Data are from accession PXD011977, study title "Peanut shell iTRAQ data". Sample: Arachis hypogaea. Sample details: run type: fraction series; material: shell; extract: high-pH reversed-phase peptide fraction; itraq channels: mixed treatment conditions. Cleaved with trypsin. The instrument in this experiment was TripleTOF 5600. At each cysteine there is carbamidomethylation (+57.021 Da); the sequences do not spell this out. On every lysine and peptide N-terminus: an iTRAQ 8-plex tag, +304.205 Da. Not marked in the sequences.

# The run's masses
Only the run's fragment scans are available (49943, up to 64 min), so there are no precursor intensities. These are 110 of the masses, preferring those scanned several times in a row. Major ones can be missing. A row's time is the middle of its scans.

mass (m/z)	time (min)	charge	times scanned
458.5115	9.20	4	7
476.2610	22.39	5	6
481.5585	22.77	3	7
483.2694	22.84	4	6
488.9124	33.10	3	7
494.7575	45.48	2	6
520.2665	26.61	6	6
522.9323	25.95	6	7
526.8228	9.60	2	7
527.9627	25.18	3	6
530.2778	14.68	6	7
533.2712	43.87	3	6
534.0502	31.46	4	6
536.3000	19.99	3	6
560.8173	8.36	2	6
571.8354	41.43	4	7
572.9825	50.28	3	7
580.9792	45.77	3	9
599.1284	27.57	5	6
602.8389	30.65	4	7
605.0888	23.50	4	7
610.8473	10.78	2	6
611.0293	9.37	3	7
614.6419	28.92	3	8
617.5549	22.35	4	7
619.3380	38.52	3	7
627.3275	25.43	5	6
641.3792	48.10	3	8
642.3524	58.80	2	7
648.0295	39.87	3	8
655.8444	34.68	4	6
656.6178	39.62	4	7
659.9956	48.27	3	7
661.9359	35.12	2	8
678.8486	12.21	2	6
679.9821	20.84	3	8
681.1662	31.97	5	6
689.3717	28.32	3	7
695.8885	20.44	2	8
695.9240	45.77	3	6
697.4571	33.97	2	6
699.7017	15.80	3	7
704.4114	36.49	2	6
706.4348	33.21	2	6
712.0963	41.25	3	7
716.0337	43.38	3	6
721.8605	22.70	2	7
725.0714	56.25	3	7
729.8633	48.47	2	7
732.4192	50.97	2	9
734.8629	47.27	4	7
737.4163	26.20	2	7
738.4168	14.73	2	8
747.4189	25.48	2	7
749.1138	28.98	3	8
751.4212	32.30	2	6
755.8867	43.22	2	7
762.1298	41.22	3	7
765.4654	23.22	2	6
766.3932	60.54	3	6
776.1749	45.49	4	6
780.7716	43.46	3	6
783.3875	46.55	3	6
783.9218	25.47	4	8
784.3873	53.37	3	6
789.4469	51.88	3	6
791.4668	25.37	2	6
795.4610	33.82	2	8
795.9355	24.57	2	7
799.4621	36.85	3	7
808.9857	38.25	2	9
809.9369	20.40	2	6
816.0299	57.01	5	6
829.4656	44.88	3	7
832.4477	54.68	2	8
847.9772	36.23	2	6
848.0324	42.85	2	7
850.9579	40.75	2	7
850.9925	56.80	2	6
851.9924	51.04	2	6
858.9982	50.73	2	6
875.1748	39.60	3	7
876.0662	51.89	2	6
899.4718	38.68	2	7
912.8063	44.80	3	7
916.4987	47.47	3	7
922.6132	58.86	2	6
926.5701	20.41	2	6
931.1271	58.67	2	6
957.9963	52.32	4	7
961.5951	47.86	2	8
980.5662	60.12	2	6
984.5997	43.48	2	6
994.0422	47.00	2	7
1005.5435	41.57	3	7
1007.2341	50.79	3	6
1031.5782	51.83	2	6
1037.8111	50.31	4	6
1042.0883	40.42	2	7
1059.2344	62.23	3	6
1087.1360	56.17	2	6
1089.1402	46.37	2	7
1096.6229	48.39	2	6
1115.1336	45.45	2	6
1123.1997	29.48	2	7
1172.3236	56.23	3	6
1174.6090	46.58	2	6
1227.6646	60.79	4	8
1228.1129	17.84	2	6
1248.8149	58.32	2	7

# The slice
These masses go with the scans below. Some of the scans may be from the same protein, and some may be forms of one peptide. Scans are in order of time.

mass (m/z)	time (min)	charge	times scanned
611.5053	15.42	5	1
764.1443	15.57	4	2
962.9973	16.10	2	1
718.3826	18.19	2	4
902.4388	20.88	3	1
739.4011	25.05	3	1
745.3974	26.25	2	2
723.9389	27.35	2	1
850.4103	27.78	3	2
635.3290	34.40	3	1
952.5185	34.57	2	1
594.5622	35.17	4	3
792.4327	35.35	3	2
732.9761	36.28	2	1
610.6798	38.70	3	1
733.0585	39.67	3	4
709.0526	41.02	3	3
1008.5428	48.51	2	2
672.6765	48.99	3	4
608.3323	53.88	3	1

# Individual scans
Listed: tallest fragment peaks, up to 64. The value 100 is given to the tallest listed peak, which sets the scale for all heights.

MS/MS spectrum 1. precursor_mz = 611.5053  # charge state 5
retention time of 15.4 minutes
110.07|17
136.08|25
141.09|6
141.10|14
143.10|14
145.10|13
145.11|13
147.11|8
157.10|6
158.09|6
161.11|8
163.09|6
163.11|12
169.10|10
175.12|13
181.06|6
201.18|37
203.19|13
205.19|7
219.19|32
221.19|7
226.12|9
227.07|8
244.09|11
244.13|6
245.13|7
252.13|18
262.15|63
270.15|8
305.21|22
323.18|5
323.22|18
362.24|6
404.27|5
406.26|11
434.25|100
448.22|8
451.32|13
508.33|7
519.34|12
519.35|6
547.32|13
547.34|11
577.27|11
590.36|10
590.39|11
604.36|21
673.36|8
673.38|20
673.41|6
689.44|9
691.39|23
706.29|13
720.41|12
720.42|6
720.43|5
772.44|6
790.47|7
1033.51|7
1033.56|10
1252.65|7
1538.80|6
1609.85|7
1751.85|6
Fragment ions:
- internal-PA-CO, 141.10
- y1-NH3+, 158.09
- internal-PA, 169.10
- y1+, 175.12
- internal-GSV-H2O, 226.12
- internal-QD, 244.09
- internal-GSV, 244.13
- y2-NH3+, 245.13
- internal-PAT-H2O, 252.13
- y2+, 262.15
- internal-PAT, 270.15
- cleaved tag, 305.21
- a1+, 406.26
- b1+, 434.25
- y4+, 448.22
- a2+, 519.34
- b2+, 547.34
- y5+, 577.27
- b3+, 604.36
- b4-H2O+, 673.38
- b4+, 691.39
- y6+, 706.29
- b5-H2O+, 772.44
- b5+, 790.47
- b7+, 1033.56
- y8+, 1252.65
- y14+, 1751.85
Peptide: EIGSVQDPATAAASQANKEEADSR - confident
From: RRM domain-containing protein (Ahy_B03g062276, A0A444ZTK8)

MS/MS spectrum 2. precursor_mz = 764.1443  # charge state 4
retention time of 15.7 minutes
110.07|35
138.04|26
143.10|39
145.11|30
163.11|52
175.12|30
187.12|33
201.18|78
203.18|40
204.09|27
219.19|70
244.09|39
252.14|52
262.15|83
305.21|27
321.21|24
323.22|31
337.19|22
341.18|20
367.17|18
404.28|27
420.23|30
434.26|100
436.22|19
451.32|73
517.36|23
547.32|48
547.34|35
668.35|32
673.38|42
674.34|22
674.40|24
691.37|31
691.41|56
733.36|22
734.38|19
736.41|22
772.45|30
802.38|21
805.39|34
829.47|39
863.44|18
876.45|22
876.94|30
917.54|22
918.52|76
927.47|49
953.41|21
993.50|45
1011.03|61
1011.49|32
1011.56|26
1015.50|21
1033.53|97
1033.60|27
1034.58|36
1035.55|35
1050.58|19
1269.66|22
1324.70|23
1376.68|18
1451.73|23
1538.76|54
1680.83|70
Same neutral mass as scan 1, in a different charge state and at about the same time. The peaks in common include scan 1's b1+, b2+, y1+ and y2+.
Fragment ions:
- y1+, 175.12
- y2+, 262.15
- cleaved tag, 305.21
- internal-PATA, 341.18
- b1+, 434.26
- b2+, 547.34
- b4-H2O+, 673.38
- y17+++, 674.34
- b5-H2O+, 772.45
- y14++, 876.45
- y14++ iso1, 876.94
- b6+, 918.52
- y17++, 1011.03
- y10+, 1451.73
- y11+, 1538.76
- y13+, 1680.83
Peptide: EIGSVQDPATAAASQANKEEADSR - probable
From: RRM domain-containing protein (Ahy_B03g062276, A0A444ZTK8)

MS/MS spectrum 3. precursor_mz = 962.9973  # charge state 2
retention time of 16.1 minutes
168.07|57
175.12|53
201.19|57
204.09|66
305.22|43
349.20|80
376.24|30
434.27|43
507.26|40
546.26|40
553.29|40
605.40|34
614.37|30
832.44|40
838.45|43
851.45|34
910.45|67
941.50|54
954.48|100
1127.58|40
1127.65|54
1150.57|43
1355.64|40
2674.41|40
Fragment ions: nothing assigned
Peptide: no confident match

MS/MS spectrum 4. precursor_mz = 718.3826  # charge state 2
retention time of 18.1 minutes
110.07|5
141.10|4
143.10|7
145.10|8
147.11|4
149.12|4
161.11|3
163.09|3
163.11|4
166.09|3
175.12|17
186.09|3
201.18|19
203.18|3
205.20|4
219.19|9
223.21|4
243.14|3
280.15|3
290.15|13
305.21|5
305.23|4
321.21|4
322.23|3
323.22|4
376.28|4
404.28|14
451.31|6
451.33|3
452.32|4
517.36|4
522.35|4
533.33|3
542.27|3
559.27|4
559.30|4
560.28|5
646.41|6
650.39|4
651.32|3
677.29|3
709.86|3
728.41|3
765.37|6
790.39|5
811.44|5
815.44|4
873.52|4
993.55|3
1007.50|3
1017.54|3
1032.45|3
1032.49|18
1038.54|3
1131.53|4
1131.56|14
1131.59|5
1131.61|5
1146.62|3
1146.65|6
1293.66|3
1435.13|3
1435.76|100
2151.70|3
Fragment ions:
- y1+, 175.12
- y2+, 290.15
- a1+, 376.28
- b1+, 404.28
- b2+, 517.36
- b3+, 646.41
- y6+, 677.29
- y9+, 1032.49
- b8+, 1146.62
- p+, 1435.76
Peptide: VLELNASDDR - confident
From: AAA+ ATPase domain-containing protein (Ahy_A01g002334, A0A445EQV1)

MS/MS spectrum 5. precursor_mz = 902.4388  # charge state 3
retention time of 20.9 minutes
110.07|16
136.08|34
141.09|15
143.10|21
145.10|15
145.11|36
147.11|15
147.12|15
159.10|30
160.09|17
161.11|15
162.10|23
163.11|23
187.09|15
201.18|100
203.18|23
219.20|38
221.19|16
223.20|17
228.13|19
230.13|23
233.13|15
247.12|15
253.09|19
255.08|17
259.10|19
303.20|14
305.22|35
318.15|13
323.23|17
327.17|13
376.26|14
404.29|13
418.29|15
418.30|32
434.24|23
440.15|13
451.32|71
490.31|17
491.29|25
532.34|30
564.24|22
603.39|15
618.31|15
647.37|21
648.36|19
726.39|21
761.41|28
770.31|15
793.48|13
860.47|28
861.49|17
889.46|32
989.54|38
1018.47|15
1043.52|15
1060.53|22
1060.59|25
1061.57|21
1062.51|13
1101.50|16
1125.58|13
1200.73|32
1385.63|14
Fragment ions:
- imm Y, 136.08
- internal-PYG, 318.15
- b1+, 418.30
- y1+, 451.32
- b2+, 532.34
- b3+, 647.37
- y3+, 726.39
- b4+, 761.41
- b5+, 860.47
- y4+, 889.46
- y5+, 1018.47
- b7-NH3+, 1043.52
Peptide: INDNVEAPYGYM(ox)EYCDK - confident
From: Bet v I/Major latex protein domain-containing protein (Ahy_A08g040489, A0A445C009)

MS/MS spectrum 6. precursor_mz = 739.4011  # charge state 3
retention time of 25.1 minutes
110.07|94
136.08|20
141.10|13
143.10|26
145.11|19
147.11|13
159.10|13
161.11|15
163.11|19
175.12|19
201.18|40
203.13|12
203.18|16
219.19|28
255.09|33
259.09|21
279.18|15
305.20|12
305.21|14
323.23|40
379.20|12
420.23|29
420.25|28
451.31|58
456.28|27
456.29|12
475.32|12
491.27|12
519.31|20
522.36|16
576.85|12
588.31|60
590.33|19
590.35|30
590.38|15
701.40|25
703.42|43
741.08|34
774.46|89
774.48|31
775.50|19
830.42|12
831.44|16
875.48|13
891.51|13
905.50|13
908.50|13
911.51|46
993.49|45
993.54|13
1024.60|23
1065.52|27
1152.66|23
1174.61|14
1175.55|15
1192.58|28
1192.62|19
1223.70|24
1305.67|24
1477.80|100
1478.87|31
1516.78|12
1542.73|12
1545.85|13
Fragment ions:
- imm H, 110.07
- imm Y, 136.08
- y1+, 175.12
- cleaved tag, 305.21
- b1+, 420.25
- b2+, 519.31
- y6+, 588.31
- b3+, 590.35
- y7+, 701.40
- b4+, 703.42
- b5+, 774.46
- y8+, 830.42
- b14-NH3++, 905.50
- b6+, 911.51
- y9+, 993.49
- b7+, 1024.60
- b8+, 1152.66
- y11-H2O+, 1174.61
- y11-NH3+, 1175.55
- y11+, 1192.58
- b9+, 1223.70
- y12+, 1305.67
Peptide: DVAIAHIQAYEIPTASGR - confident
From: NAD-dependent epimerase/dehydratase domain-containing protein (Ahy_B03g067633, A0A445A7C6)

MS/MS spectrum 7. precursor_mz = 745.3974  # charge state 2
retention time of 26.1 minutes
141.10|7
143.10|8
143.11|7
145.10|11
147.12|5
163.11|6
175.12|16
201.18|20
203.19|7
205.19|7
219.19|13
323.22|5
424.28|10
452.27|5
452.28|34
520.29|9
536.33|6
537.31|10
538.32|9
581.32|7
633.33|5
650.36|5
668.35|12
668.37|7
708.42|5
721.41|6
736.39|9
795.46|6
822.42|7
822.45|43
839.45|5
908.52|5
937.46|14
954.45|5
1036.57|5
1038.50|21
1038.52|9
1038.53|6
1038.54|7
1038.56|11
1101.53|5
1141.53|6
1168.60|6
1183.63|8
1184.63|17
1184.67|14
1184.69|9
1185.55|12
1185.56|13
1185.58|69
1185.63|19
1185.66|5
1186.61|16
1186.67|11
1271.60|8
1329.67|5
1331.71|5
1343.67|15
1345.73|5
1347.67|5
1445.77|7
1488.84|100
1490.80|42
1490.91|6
Fragment ions:
- y1+, 175.12
- a1+, 424.28
- b1+, 452.28
- y5-NH3+, 633.33
- y5+, 650.36
- b3+, 668.35
- y6+, 721.41
- p-H2O++, 736.39
- b5-H2O+, 822.42
- y7+, 822.45
- y8+, 937.46
- y9+, 1038.52
- b8-NH3+, 1185.58
Peptide: FTDTANFTLR - confident
From: Ubiquitin thioesterase OTU (Ahy_A07g031298, A0A445C3I8)

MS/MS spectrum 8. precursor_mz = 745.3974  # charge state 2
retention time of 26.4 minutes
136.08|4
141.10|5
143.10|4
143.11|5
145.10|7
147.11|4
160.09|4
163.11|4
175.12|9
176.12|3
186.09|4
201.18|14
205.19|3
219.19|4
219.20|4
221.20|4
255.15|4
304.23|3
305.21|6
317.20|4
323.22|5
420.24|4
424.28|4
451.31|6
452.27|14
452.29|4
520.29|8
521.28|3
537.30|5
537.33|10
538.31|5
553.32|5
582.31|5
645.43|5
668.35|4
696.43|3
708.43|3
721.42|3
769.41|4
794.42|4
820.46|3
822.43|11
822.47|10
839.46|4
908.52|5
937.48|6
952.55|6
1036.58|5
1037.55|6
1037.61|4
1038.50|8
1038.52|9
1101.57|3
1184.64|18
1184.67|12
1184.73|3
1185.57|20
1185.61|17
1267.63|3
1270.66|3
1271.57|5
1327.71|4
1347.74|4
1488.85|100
The same precursor as scan 7 and at about the same time. Recurring here: that scan's b1+, b3+, y1+, y7+, y8+ and y9+.
Fragment ions:
- y1+, 175.12
- cleaved tag, 305.21
- a1+, 424.28
- b1+, 452.27
- b3+, 668.35
- b4+, 769.41
- y7+, 822.43
- y8+, 937.48
- y9+, 1038.52
- b7+, 1101.57
- b8-NH3+, 1185.57
Peptide: FTDTANFTLR - confident
From: Ubiquitin thioesterase OTU (Ahy_A07g031298, A0A445C3I8)

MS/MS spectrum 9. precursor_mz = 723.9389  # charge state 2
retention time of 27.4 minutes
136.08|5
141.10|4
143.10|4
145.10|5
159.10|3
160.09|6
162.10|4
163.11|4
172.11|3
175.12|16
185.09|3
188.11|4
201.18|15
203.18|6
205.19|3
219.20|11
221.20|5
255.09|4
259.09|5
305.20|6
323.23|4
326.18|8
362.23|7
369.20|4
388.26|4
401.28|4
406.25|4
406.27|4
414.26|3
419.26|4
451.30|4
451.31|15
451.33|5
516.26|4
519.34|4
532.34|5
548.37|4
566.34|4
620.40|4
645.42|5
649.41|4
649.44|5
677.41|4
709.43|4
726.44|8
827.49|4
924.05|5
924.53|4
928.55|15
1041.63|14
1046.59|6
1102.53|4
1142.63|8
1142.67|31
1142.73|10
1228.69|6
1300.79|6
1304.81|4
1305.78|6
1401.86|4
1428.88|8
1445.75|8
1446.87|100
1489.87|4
Fragment ions:
- y1+, 175.12
- y3+, 401.28
- b1+, 406.27
- b2+, 519.34
- b3+, 620.40
- y6-NH3+, 709.43
- y6+, 726.44
- y7+, 827.49
- y8+, 928.55
- y9+, 1041.63
- b7+, 1046.59
- p+, 1446.87
Peptide: TLTTPVELIR - confident
From: Phosphoinositide phospholipase C (Ahy_B07g087965, A0A444YDD7)

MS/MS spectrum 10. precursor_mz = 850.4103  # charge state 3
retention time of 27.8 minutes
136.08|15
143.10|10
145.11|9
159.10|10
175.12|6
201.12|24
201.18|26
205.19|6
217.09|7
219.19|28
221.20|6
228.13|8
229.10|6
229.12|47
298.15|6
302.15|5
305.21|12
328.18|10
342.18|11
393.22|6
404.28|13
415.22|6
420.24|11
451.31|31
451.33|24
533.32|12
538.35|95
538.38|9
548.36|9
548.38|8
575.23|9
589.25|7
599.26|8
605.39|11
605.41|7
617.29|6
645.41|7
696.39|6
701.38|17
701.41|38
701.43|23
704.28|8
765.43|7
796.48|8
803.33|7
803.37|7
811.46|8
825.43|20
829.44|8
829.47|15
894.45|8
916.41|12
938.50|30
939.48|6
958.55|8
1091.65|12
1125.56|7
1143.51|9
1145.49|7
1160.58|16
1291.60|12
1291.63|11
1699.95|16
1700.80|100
Fragment ions:
- imm Y, 136.08
- cleaved tag, 305.21
- b1+, 404.28
- y1+, 451.33
- b2+, 533.32
- y2+, 548.38
- y3+, 605.39
- b3+, 696.39
- y4+, 765.43
- b4+, 825.43
- y5+, 894.45
- b5+, 938.50
Peptide: VEYELWTNSNDECGPK - confident
From: EGF-like calcium-binding domain-containing protein (Ahy_B04g071505, A0A444ZKV4)

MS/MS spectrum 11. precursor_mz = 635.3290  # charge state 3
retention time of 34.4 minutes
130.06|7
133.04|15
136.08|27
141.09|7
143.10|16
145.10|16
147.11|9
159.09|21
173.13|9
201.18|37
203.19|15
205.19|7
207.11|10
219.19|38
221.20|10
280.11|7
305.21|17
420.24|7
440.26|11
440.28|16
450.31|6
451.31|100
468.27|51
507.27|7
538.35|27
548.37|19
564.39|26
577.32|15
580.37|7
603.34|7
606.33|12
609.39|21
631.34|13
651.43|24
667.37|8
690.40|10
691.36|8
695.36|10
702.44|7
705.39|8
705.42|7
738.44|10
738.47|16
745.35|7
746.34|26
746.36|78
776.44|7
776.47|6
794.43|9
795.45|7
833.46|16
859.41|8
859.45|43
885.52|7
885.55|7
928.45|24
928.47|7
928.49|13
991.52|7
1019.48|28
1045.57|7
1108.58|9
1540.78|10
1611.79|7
Fragment ions:
- imm C(cam), 133.04
- imm Y, 136.08
- a1+, 440.28
- y1+, 451.31
- b1+, 468.27
- y2+, 564.39
- a2+, 603.34
- b2+, 631.34
- y3+, 651.43
- y4+, 738.47
- b3+, 746.36
- b4+, 859.45
- b5+, 1019.48
- y6+, 1045.57
Peptide: YYDLCFSSLK - confident
From: Pectinesterase inhibitor domain-containing protein (Ahy_B03g063663, A0A444ZXQ1)

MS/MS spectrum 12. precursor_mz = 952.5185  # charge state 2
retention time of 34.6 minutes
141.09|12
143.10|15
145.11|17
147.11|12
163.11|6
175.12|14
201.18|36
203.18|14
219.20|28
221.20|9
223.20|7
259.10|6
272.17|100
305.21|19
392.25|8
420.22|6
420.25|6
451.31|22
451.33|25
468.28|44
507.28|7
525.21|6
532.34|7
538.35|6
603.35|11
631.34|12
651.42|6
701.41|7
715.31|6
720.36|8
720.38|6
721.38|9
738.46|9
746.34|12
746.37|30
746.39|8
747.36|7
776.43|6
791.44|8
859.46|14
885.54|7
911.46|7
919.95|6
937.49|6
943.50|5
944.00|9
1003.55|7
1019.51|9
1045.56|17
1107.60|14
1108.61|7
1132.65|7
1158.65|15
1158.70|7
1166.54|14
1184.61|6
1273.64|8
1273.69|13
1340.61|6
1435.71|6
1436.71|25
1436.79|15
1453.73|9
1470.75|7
Same neutral mass as scan 11, in a different charge state and at about the same time. The peaks in common include that scan's b1+, b2+, b3+, b4+, y1+, y4+ and y6+.
Fragment ions:
- cleaved tag, 305.21
- y1+, 451.31
- b1+, 468.28
- a2+, 603.35
- b2+, 631.34
- y4+, 738.46
- b3+, 746.37
- b4+, 859.46
- y5+, 885.54
- p-H2O++, 943.50
- p-NH3++, 944.00
- y6+, 1045.56
- y7+, 1158.65
- b6+, 1166.54
- y8+, 1273.69
- b8+, 1340.61
- b9-H2O+, 1435.71
Peptide: YYDLCFSSLK - confident
From: Pectinesterase inhibitor domain-containing protein (Ahy_B03g063663, A0A444ZXQ1)

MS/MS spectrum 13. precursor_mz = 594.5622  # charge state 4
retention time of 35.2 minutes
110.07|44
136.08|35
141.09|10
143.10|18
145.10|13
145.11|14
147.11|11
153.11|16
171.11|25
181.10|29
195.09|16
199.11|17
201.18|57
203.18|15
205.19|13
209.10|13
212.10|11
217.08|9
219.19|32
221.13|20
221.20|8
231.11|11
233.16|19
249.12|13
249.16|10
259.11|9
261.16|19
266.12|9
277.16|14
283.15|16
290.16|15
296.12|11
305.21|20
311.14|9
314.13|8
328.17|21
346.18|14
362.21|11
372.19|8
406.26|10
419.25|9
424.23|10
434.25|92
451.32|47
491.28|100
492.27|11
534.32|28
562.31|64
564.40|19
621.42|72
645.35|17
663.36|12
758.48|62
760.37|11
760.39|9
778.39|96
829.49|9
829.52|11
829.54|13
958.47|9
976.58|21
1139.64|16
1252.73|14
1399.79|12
Fragment ions:
- imm H, 110.07
- imm Y, 136.08
- internal-GL, 171.11
- internal-HG, 195.09
- internal-AH, 209.10
- internal-TF-CO, 221.13
- internal-TF-H2O, 231.11
- internal-TF, 249.12
- internal-LY-CO, 249.16
- internal-AHG, 266.12
- internal-LY, 277.16
- internal-TDP-H2O, 296.12
- cleaved tag, 305.21
- internal-YF, 311.14
- internal-TDP, 314.13
- internal-TFL, 362.21
- a1+, 406.26
- b1+, 434.25
- y1+, 451.32
- b2+, 491.28
- a3+, 534.32
- b3+, 562.31
- y2+, 564.40
- y3+, 621.42
- b4-H2O+, 645.35
- b4+, 663.36
- y4+, 758.48
- b5-H2O+, 760.37
- b5+, 778.39
- y5+, 829.52
- b7-H2O+, 958.47
- y6+, 976.58
- y7+, 1139.64
- y8+, 1252.73
- y9+, 1399.79
Peptide: EGATDPTFLYFAHGLK - confident
From: Translationally-controlled tumor protein homolog (DS421_19g652280, A0A6B9VAY7)

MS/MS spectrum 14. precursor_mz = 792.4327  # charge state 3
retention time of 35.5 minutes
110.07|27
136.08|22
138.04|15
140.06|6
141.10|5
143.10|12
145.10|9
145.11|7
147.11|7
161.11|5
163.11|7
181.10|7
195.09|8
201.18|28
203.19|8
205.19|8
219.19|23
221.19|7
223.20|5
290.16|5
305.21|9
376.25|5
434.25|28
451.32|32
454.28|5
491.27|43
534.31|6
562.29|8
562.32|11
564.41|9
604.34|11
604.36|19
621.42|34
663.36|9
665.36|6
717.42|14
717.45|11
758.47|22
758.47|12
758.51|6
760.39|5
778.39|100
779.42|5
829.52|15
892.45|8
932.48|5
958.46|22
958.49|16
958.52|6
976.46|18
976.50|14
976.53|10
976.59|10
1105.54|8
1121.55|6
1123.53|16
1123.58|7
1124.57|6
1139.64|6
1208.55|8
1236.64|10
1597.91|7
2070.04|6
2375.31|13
The same neutral mass as scan 13, at another charge and at about the same time. Shared peaks include that scan's b5+, y1+, y2+, y3+, y4+, y5+, y6+ and y7+.
Fragment ions:
- imm H, 110.07
- imm Y, 136.08
- internal-HG, 195.09
- b1+, 434.25
- y1+, 451.32
- b2+, 491.27
- b3+, 562.32
- y2+, 564.41
- y3+, 621.42
- b4+, 663.36
- y4+, 758.47
- b5-H2O+, 760.39
- b5+, 778.39
- y5+, 829.52
- b7-H2O+, 958.49
- b7+, 976.50
- y6+, 976.59
- b8-H2O+, 1105.54
- y7+, 1139.64
- b9+, 1236.64
- y11+, 1597.91
Peptide: EGATDPTFLYFAHGLK - confident
From: Translationally-controlled tumor protein homolog (DS421_19g652280, A0A6B9VAY7)

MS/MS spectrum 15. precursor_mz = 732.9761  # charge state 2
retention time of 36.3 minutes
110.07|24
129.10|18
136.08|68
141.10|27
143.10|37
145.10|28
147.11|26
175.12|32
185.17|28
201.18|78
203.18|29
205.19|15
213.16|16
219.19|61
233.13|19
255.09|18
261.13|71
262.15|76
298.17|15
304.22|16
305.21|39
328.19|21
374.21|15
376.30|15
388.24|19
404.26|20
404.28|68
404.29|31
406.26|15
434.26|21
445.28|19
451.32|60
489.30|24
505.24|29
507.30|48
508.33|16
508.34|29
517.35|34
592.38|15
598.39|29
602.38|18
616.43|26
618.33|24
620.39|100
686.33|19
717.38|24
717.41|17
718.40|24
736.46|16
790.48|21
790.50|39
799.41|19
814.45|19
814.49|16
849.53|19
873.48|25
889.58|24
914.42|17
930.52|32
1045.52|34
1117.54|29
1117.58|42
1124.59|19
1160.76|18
Fragment ions:
- cleaved tag, 305.21
- b1+, 404.28
- y1+, 451.32
- y2+, 508.34
- b3+, 616.43
- y4+, 736.46
- y5+, 849.53
Peptide: VIVLLDGK - possible
From: Allene oxide synthase (Ahy_A07g034371, A0A445CBQ5), if the peptide is right

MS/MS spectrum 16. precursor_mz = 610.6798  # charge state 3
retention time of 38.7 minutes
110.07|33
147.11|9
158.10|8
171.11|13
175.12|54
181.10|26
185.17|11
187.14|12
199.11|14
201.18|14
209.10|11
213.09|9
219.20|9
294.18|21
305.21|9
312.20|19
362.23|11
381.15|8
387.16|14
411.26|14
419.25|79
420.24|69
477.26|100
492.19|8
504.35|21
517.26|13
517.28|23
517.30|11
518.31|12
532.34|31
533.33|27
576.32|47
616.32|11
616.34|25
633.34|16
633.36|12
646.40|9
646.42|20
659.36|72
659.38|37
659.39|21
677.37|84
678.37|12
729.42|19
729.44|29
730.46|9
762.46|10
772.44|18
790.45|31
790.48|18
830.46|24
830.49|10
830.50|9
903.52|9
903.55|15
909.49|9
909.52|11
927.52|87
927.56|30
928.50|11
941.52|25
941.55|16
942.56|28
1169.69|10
Fragment ions:
- internal-PT-CO, 171.11
- y1+, 175.12
- internal-PT, 199.11
- y3-NH3+, 387.16
- internal-PTLV, 411.26
- b2+, 477.26
- y4+, 517.28
- b3+, 576.32
- y5+, 616.34
- b4-H2O+, 659.36
- b4+, 677.37
- y6+, 729.42
- a5+, 762.46
- b5-H2O+, 772.44
- b5+, 790.45
- y7+, 830.46
- b6+, 903.55
- y8-H2O+, 909.52
- y8+, 927.52
Peptide: GDVTILPTLVINDR - confident
From: EGF-like calcium-binding domain-containing protein (Ahy_B04g071505, A0A444ZKV4)

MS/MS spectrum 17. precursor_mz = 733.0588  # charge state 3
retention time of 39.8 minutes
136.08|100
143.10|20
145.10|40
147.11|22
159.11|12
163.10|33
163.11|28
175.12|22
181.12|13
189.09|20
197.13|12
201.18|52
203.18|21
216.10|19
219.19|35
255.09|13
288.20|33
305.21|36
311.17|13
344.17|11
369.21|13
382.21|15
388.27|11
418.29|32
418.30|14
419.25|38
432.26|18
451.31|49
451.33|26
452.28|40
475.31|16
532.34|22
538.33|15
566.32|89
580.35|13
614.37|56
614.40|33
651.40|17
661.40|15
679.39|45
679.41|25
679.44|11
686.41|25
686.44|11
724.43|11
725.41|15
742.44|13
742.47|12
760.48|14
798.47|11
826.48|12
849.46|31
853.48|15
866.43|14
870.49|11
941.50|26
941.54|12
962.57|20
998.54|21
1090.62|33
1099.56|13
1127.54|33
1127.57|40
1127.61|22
Fragment ions:
- imm Y, 136.08
- cleaved tag, 305.21
- y1+, 451.31
- b1+, 452.28
- a2+, 538.33
- b2+, 566.32
- y2+, 614.37
- b3-H2O+, 661.40
- b3+, 679.41
- y3-H2O+, 724.43
- y3-NH3+, 725.41
- y3+, 742.44
- b4+, 826.48
- y4-NH3+, 853.48
- y4+, 870.49
- b5+, 941.50
- b6+, 998.54
- b7+, 1127.57
Peptide: FNLFDGEISQQYK - confident
From: Bet v I/Major latex protein domain-containing protein (Ahy_A08g040489, A0A445C009)

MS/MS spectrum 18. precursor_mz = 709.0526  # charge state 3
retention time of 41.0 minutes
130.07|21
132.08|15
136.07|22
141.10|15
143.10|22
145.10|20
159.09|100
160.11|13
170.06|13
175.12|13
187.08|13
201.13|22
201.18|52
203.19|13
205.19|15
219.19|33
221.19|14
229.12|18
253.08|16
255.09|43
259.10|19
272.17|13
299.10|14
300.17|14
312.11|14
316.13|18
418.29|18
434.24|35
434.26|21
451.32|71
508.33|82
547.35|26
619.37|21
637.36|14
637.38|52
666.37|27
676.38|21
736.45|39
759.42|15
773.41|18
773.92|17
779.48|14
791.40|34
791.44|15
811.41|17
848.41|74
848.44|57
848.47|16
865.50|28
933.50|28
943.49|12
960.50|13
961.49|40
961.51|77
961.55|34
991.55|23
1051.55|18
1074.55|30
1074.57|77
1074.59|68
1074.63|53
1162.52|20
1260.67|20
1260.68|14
Fragment ions:
- imm W, 159.09
- b1+, 434.26
- y1+, 451.32
- y2+, 508.33
- y3-H2O+, 619.37
- y3+, 637.38
- b3+, 676.38
- y4+, 736.45
- b4-H2O+, 773.41
- b4+, 791.40
- b5+, 848.44
- y5-NH3+, 848.47
- y5+, 865.50
- b6-H2O+, 943.49
- b6+, 961.51
- b7+, 1074.59
- b8+, 1260.68
Peptide: EIEN(deam)GILWEVEGK - confident
From: Translationally-controlled tumor protein homolog (DS421_19g652280, A0A6B9VAY7)

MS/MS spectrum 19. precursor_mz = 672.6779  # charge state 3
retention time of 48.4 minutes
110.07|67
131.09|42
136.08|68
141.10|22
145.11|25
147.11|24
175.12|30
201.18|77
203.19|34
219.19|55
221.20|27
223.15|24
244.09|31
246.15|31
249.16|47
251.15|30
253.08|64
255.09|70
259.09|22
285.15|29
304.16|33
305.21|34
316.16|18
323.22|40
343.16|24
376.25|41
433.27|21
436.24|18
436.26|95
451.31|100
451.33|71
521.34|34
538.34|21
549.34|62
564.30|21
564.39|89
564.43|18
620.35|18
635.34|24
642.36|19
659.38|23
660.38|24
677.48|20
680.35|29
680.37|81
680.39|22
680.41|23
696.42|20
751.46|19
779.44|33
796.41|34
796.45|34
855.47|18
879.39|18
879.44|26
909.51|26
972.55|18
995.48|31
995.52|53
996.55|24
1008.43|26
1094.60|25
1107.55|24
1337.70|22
Fragment ions:
- imm H, 110.07
- y1+, 175.12
- y2+, 304.16
- b1+, 376.25
- b2+, 433.27
- b4+, 635.34
- y5-NH3+, 642.36
- y5+, 659.38
- y6+, 796.45
- y7+, 909.51
Peptide: AGMAEDEVLHLIEER - probable
From: cysteine--tRNA ligase (Ahy_A09g042063, A0A445BEP8)

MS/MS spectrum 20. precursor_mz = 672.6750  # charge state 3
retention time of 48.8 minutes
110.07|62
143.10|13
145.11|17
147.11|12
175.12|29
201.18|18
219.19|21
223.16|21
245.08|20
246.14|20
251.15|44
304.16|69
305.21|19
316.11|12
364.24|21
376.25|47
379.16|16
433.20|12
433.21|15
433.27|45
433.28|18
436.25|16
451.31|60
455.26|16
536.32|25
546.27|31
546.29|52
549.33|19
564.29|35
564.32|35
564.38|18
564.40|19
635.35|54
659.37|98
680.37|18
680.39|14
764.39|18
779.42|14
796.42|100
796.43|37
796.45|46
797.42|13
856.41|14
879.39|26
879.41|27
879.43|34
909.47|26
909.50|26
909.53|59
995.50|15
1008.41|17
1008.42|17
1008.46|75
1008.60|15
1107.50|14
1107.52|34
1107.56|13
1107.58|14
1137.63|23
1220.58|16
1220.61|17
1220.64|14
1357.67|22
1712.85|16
The same precursor as scan 19 and at about the same time. The peaks in common include scan 19's b1+, b2+, b4+, y1+, y2+, y5+, y6+ and y7+.
Fragment ions:
- imm H, 110.07
- y1+, 175.12
- internal-LH-CO, 223.16
- internal-ED, 245.08
- internal-LH, 251.15
- y2+, 304.16
- cleaved tag, 305.21
- internal-AED, 316.11
- b1+, 376.25
- y3+, 433.21
- b2+, 433.27
- y7++, 455.26
- a3+, 536.32
- y4+, 546.29
- b3+, 564.32
- b4+, 635.35
- y5+, 659.37
- b5+, 764.39
- y6-NH3+, 779.42
- y6+, 796.43
- b6+, 879.41
- y7+, 909.53
- b7+, 1008.46
- y8+, 1008.60
- b8+, 1107.52
- y9+, 1137.63
- b9+, 1220.61
- b10+, 1357.67
- b13+, 1712.85
Peptide: AGMAEDEVLHLIEER - confident
From: cysteine--tRNA ligase (Ahy_A09g042063, A0A445BEP8)

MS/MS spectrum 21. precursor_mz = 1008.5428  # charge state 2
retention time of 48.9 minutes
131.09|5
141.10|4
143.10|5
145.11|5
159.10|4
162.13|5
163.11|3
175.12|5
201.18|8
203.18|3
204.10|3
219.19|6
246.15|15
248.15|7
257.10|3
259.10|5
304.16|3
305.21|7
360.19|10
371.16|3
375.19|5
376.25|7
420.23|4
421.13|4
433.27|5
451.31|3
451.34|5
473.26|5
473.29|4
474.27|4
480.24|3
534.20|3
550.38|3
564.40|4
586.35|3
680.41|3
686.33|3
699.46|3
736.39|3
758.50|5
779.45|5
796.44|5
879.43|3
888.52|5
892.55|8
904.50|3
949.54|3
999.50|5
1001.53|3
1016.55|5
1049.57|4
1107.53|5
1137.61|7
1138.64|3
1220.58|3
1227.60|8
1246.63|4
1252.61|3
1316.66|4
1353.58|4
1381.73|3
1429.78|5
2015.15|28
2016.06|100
The same neutral mass as scan 19, in a different charge state. Recurring here: scan 19's b1+, b2+, y1+, y2+ and y6+.
Fragment ions:
- y1+, 175.12
- y2+, 304.16
- cleaved tag, 305.21
- b1+, 376.25
- b2+, 433.27
- y6+, 796.44
- b6+, 879.43
- p-H2O++, 999.50
- b8+, 1107.53
- y9+, 1137.61
Peptide: AGMAEDEVLHLIEER - probable
From: cysteine--tRNA ligase (Ahy_A09g042063, A0A445BEP8)

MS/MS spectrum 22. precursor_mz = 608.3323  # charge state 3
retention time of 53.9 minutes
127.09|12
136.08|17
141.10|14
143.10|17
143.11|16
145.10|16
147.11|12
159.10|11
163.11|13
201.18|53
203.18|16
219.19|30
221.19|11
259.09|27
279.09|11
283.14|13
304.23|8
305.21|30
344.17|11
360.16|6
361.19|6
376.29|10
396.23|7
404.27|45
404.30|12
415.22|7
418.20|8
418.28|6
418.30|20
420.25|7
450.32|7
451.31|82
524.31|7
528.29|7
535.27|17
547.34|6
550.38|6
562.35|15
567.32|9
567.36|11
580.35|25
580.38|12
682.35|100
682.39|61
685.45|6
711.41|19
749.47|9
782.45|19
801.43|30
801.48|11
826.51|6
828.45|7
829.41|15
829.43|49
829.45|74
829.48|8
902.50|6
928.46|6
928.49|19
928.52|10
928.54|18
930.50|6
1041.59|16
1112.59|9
Fragment ions:
- imm Y, 136.08
- cleaved tag, 305.21
- a1+, 376.29
- b1+, 404.27
- y1+, 451.31
- y2-H2O+, 562.35
- y2+, 580.35
- y3+, 711.41
- y4+, 782.45
- b4+, 829.43
- b5+, 928.52
- b6+, 1041.59
Peptide: VYDFVLAMEK - confident
From: Glutathione S-transferase (Ahy_A07g036941, A0A445CHE3)

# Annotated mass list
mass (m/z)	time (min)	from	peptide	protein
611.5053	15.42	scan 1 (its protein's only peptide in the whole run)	EIGSVQDPATAAASQANKEEADSR	RRM domain-containing protein (A0A444ZTK8) (rests on one peptide)
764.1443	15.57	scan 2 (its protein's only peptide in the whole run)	EIGSVQDPATAAASQANKEEADSR	RRM domain-containing protein (A0A444ZTK8) (rests on one peptide)
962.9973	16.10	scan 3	unknown	-
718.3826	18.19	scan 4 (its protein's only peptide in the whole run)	VLELNASDDR	AAA+ ATPase domain-containing protein (A0A445EQV1) (rests on one peptide)
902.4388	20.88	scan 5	INDNVEAPYGYM(ox)EYCDK	Bet v I/Major latex protein domain-containing protein (A0A445C009)
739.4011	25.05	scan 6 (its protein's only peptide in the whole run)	DVAIAHIQAYEIPTASGR	NAD-dependent epimerase/dehydratase domain-containing protein (A0A445A7C6) (rests on one peptide)
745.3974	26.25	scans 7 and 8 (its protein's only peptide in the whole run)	FTDTANFTLR	Ubiquitin thioesterase OTU (A0A445C3I8) (rests on one peptide)
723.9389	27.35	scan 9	TLTTPVELIR	Phosphoinositide phospholipase C (A0A444YDD7)
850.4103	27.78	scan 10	VEYELWTNSNDECGPK	EGF-like calcium-binding domain-containing protein (A0A444ZKV4)
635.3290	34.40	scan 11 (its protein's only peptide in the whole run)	YYDLCFSSLK	Pectinesterase inhibitor domain-containing protein (A0A444ZXQ1) (rests on one peptide)
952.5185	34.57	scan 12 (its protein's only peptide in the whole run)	YYDLCFSSLK	Pectinesterase inhibitor domain-containing protein (A0A444ZXQ1) (rests on one peptide)
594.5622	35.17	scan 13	EGATDPTFLYFAHGLK	Translationally-controlled tumor protein homolog (A0A6B9VAY7)
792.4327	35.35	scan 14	EGATDPTFLYFAHGLK	Translationally-controlled tumor protein homolog (A0A6B9VAY7)
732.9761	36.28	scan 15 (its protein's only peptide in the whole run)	VIVLLDGK (only a guess)	Allene oxide synthase (A0A445CBQ5), if the peptide is right (rests on one peptide)
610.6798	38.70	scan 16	GDVTILPTLVINDR	EGF-like calcium-binding domain-containing protein (A0A444ZKV4)
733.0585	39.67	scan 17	FNLFDGEISQQYK	Bet v I/Major latex protein domain-containing protein (A0A445C009)
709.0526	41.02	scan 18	EIEN(deam)GILWEVEGK	Translationally-controlled tumor protein homolog (A0A6B9VAY7)
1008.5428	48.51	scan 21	AGMAEDEVLHLIEER	cysteine--tRNA ligase (A0A445BEP8)
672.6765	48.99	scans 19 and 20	AGMAEDEVLHLIEER	cysteine--tRNA ligase (A0A445BEP8)
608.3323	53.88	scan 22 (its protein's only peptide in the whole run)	VYDFVLAMEK	Glutathione S-transferase (A0A445CHE3) (rests on one peptide)

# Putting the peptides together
- Scans 5 and 17: 2 peptides of Bet v I/Major latex protein domain-containing protein (Ahy_A08g040489, A0A445C009). These scans cover residues 86-98 and 125-141 of its 153 residues.
- Scans 10 and 16: 2 peptides of EGF-like calcium-binding domain-containing protein (Ahy_B04g071505, A0A444ZKV4). These scans cover residues 193-208 and 371-384 of its 628 residues.
- Scans 13, 14 and 18: 2 peptides of Translationally-controlled tumor protein homolog (DS421_19g652280, A0A6B9VAY7). These scans cover residues 109-121 and 236-251 of its 255 residues.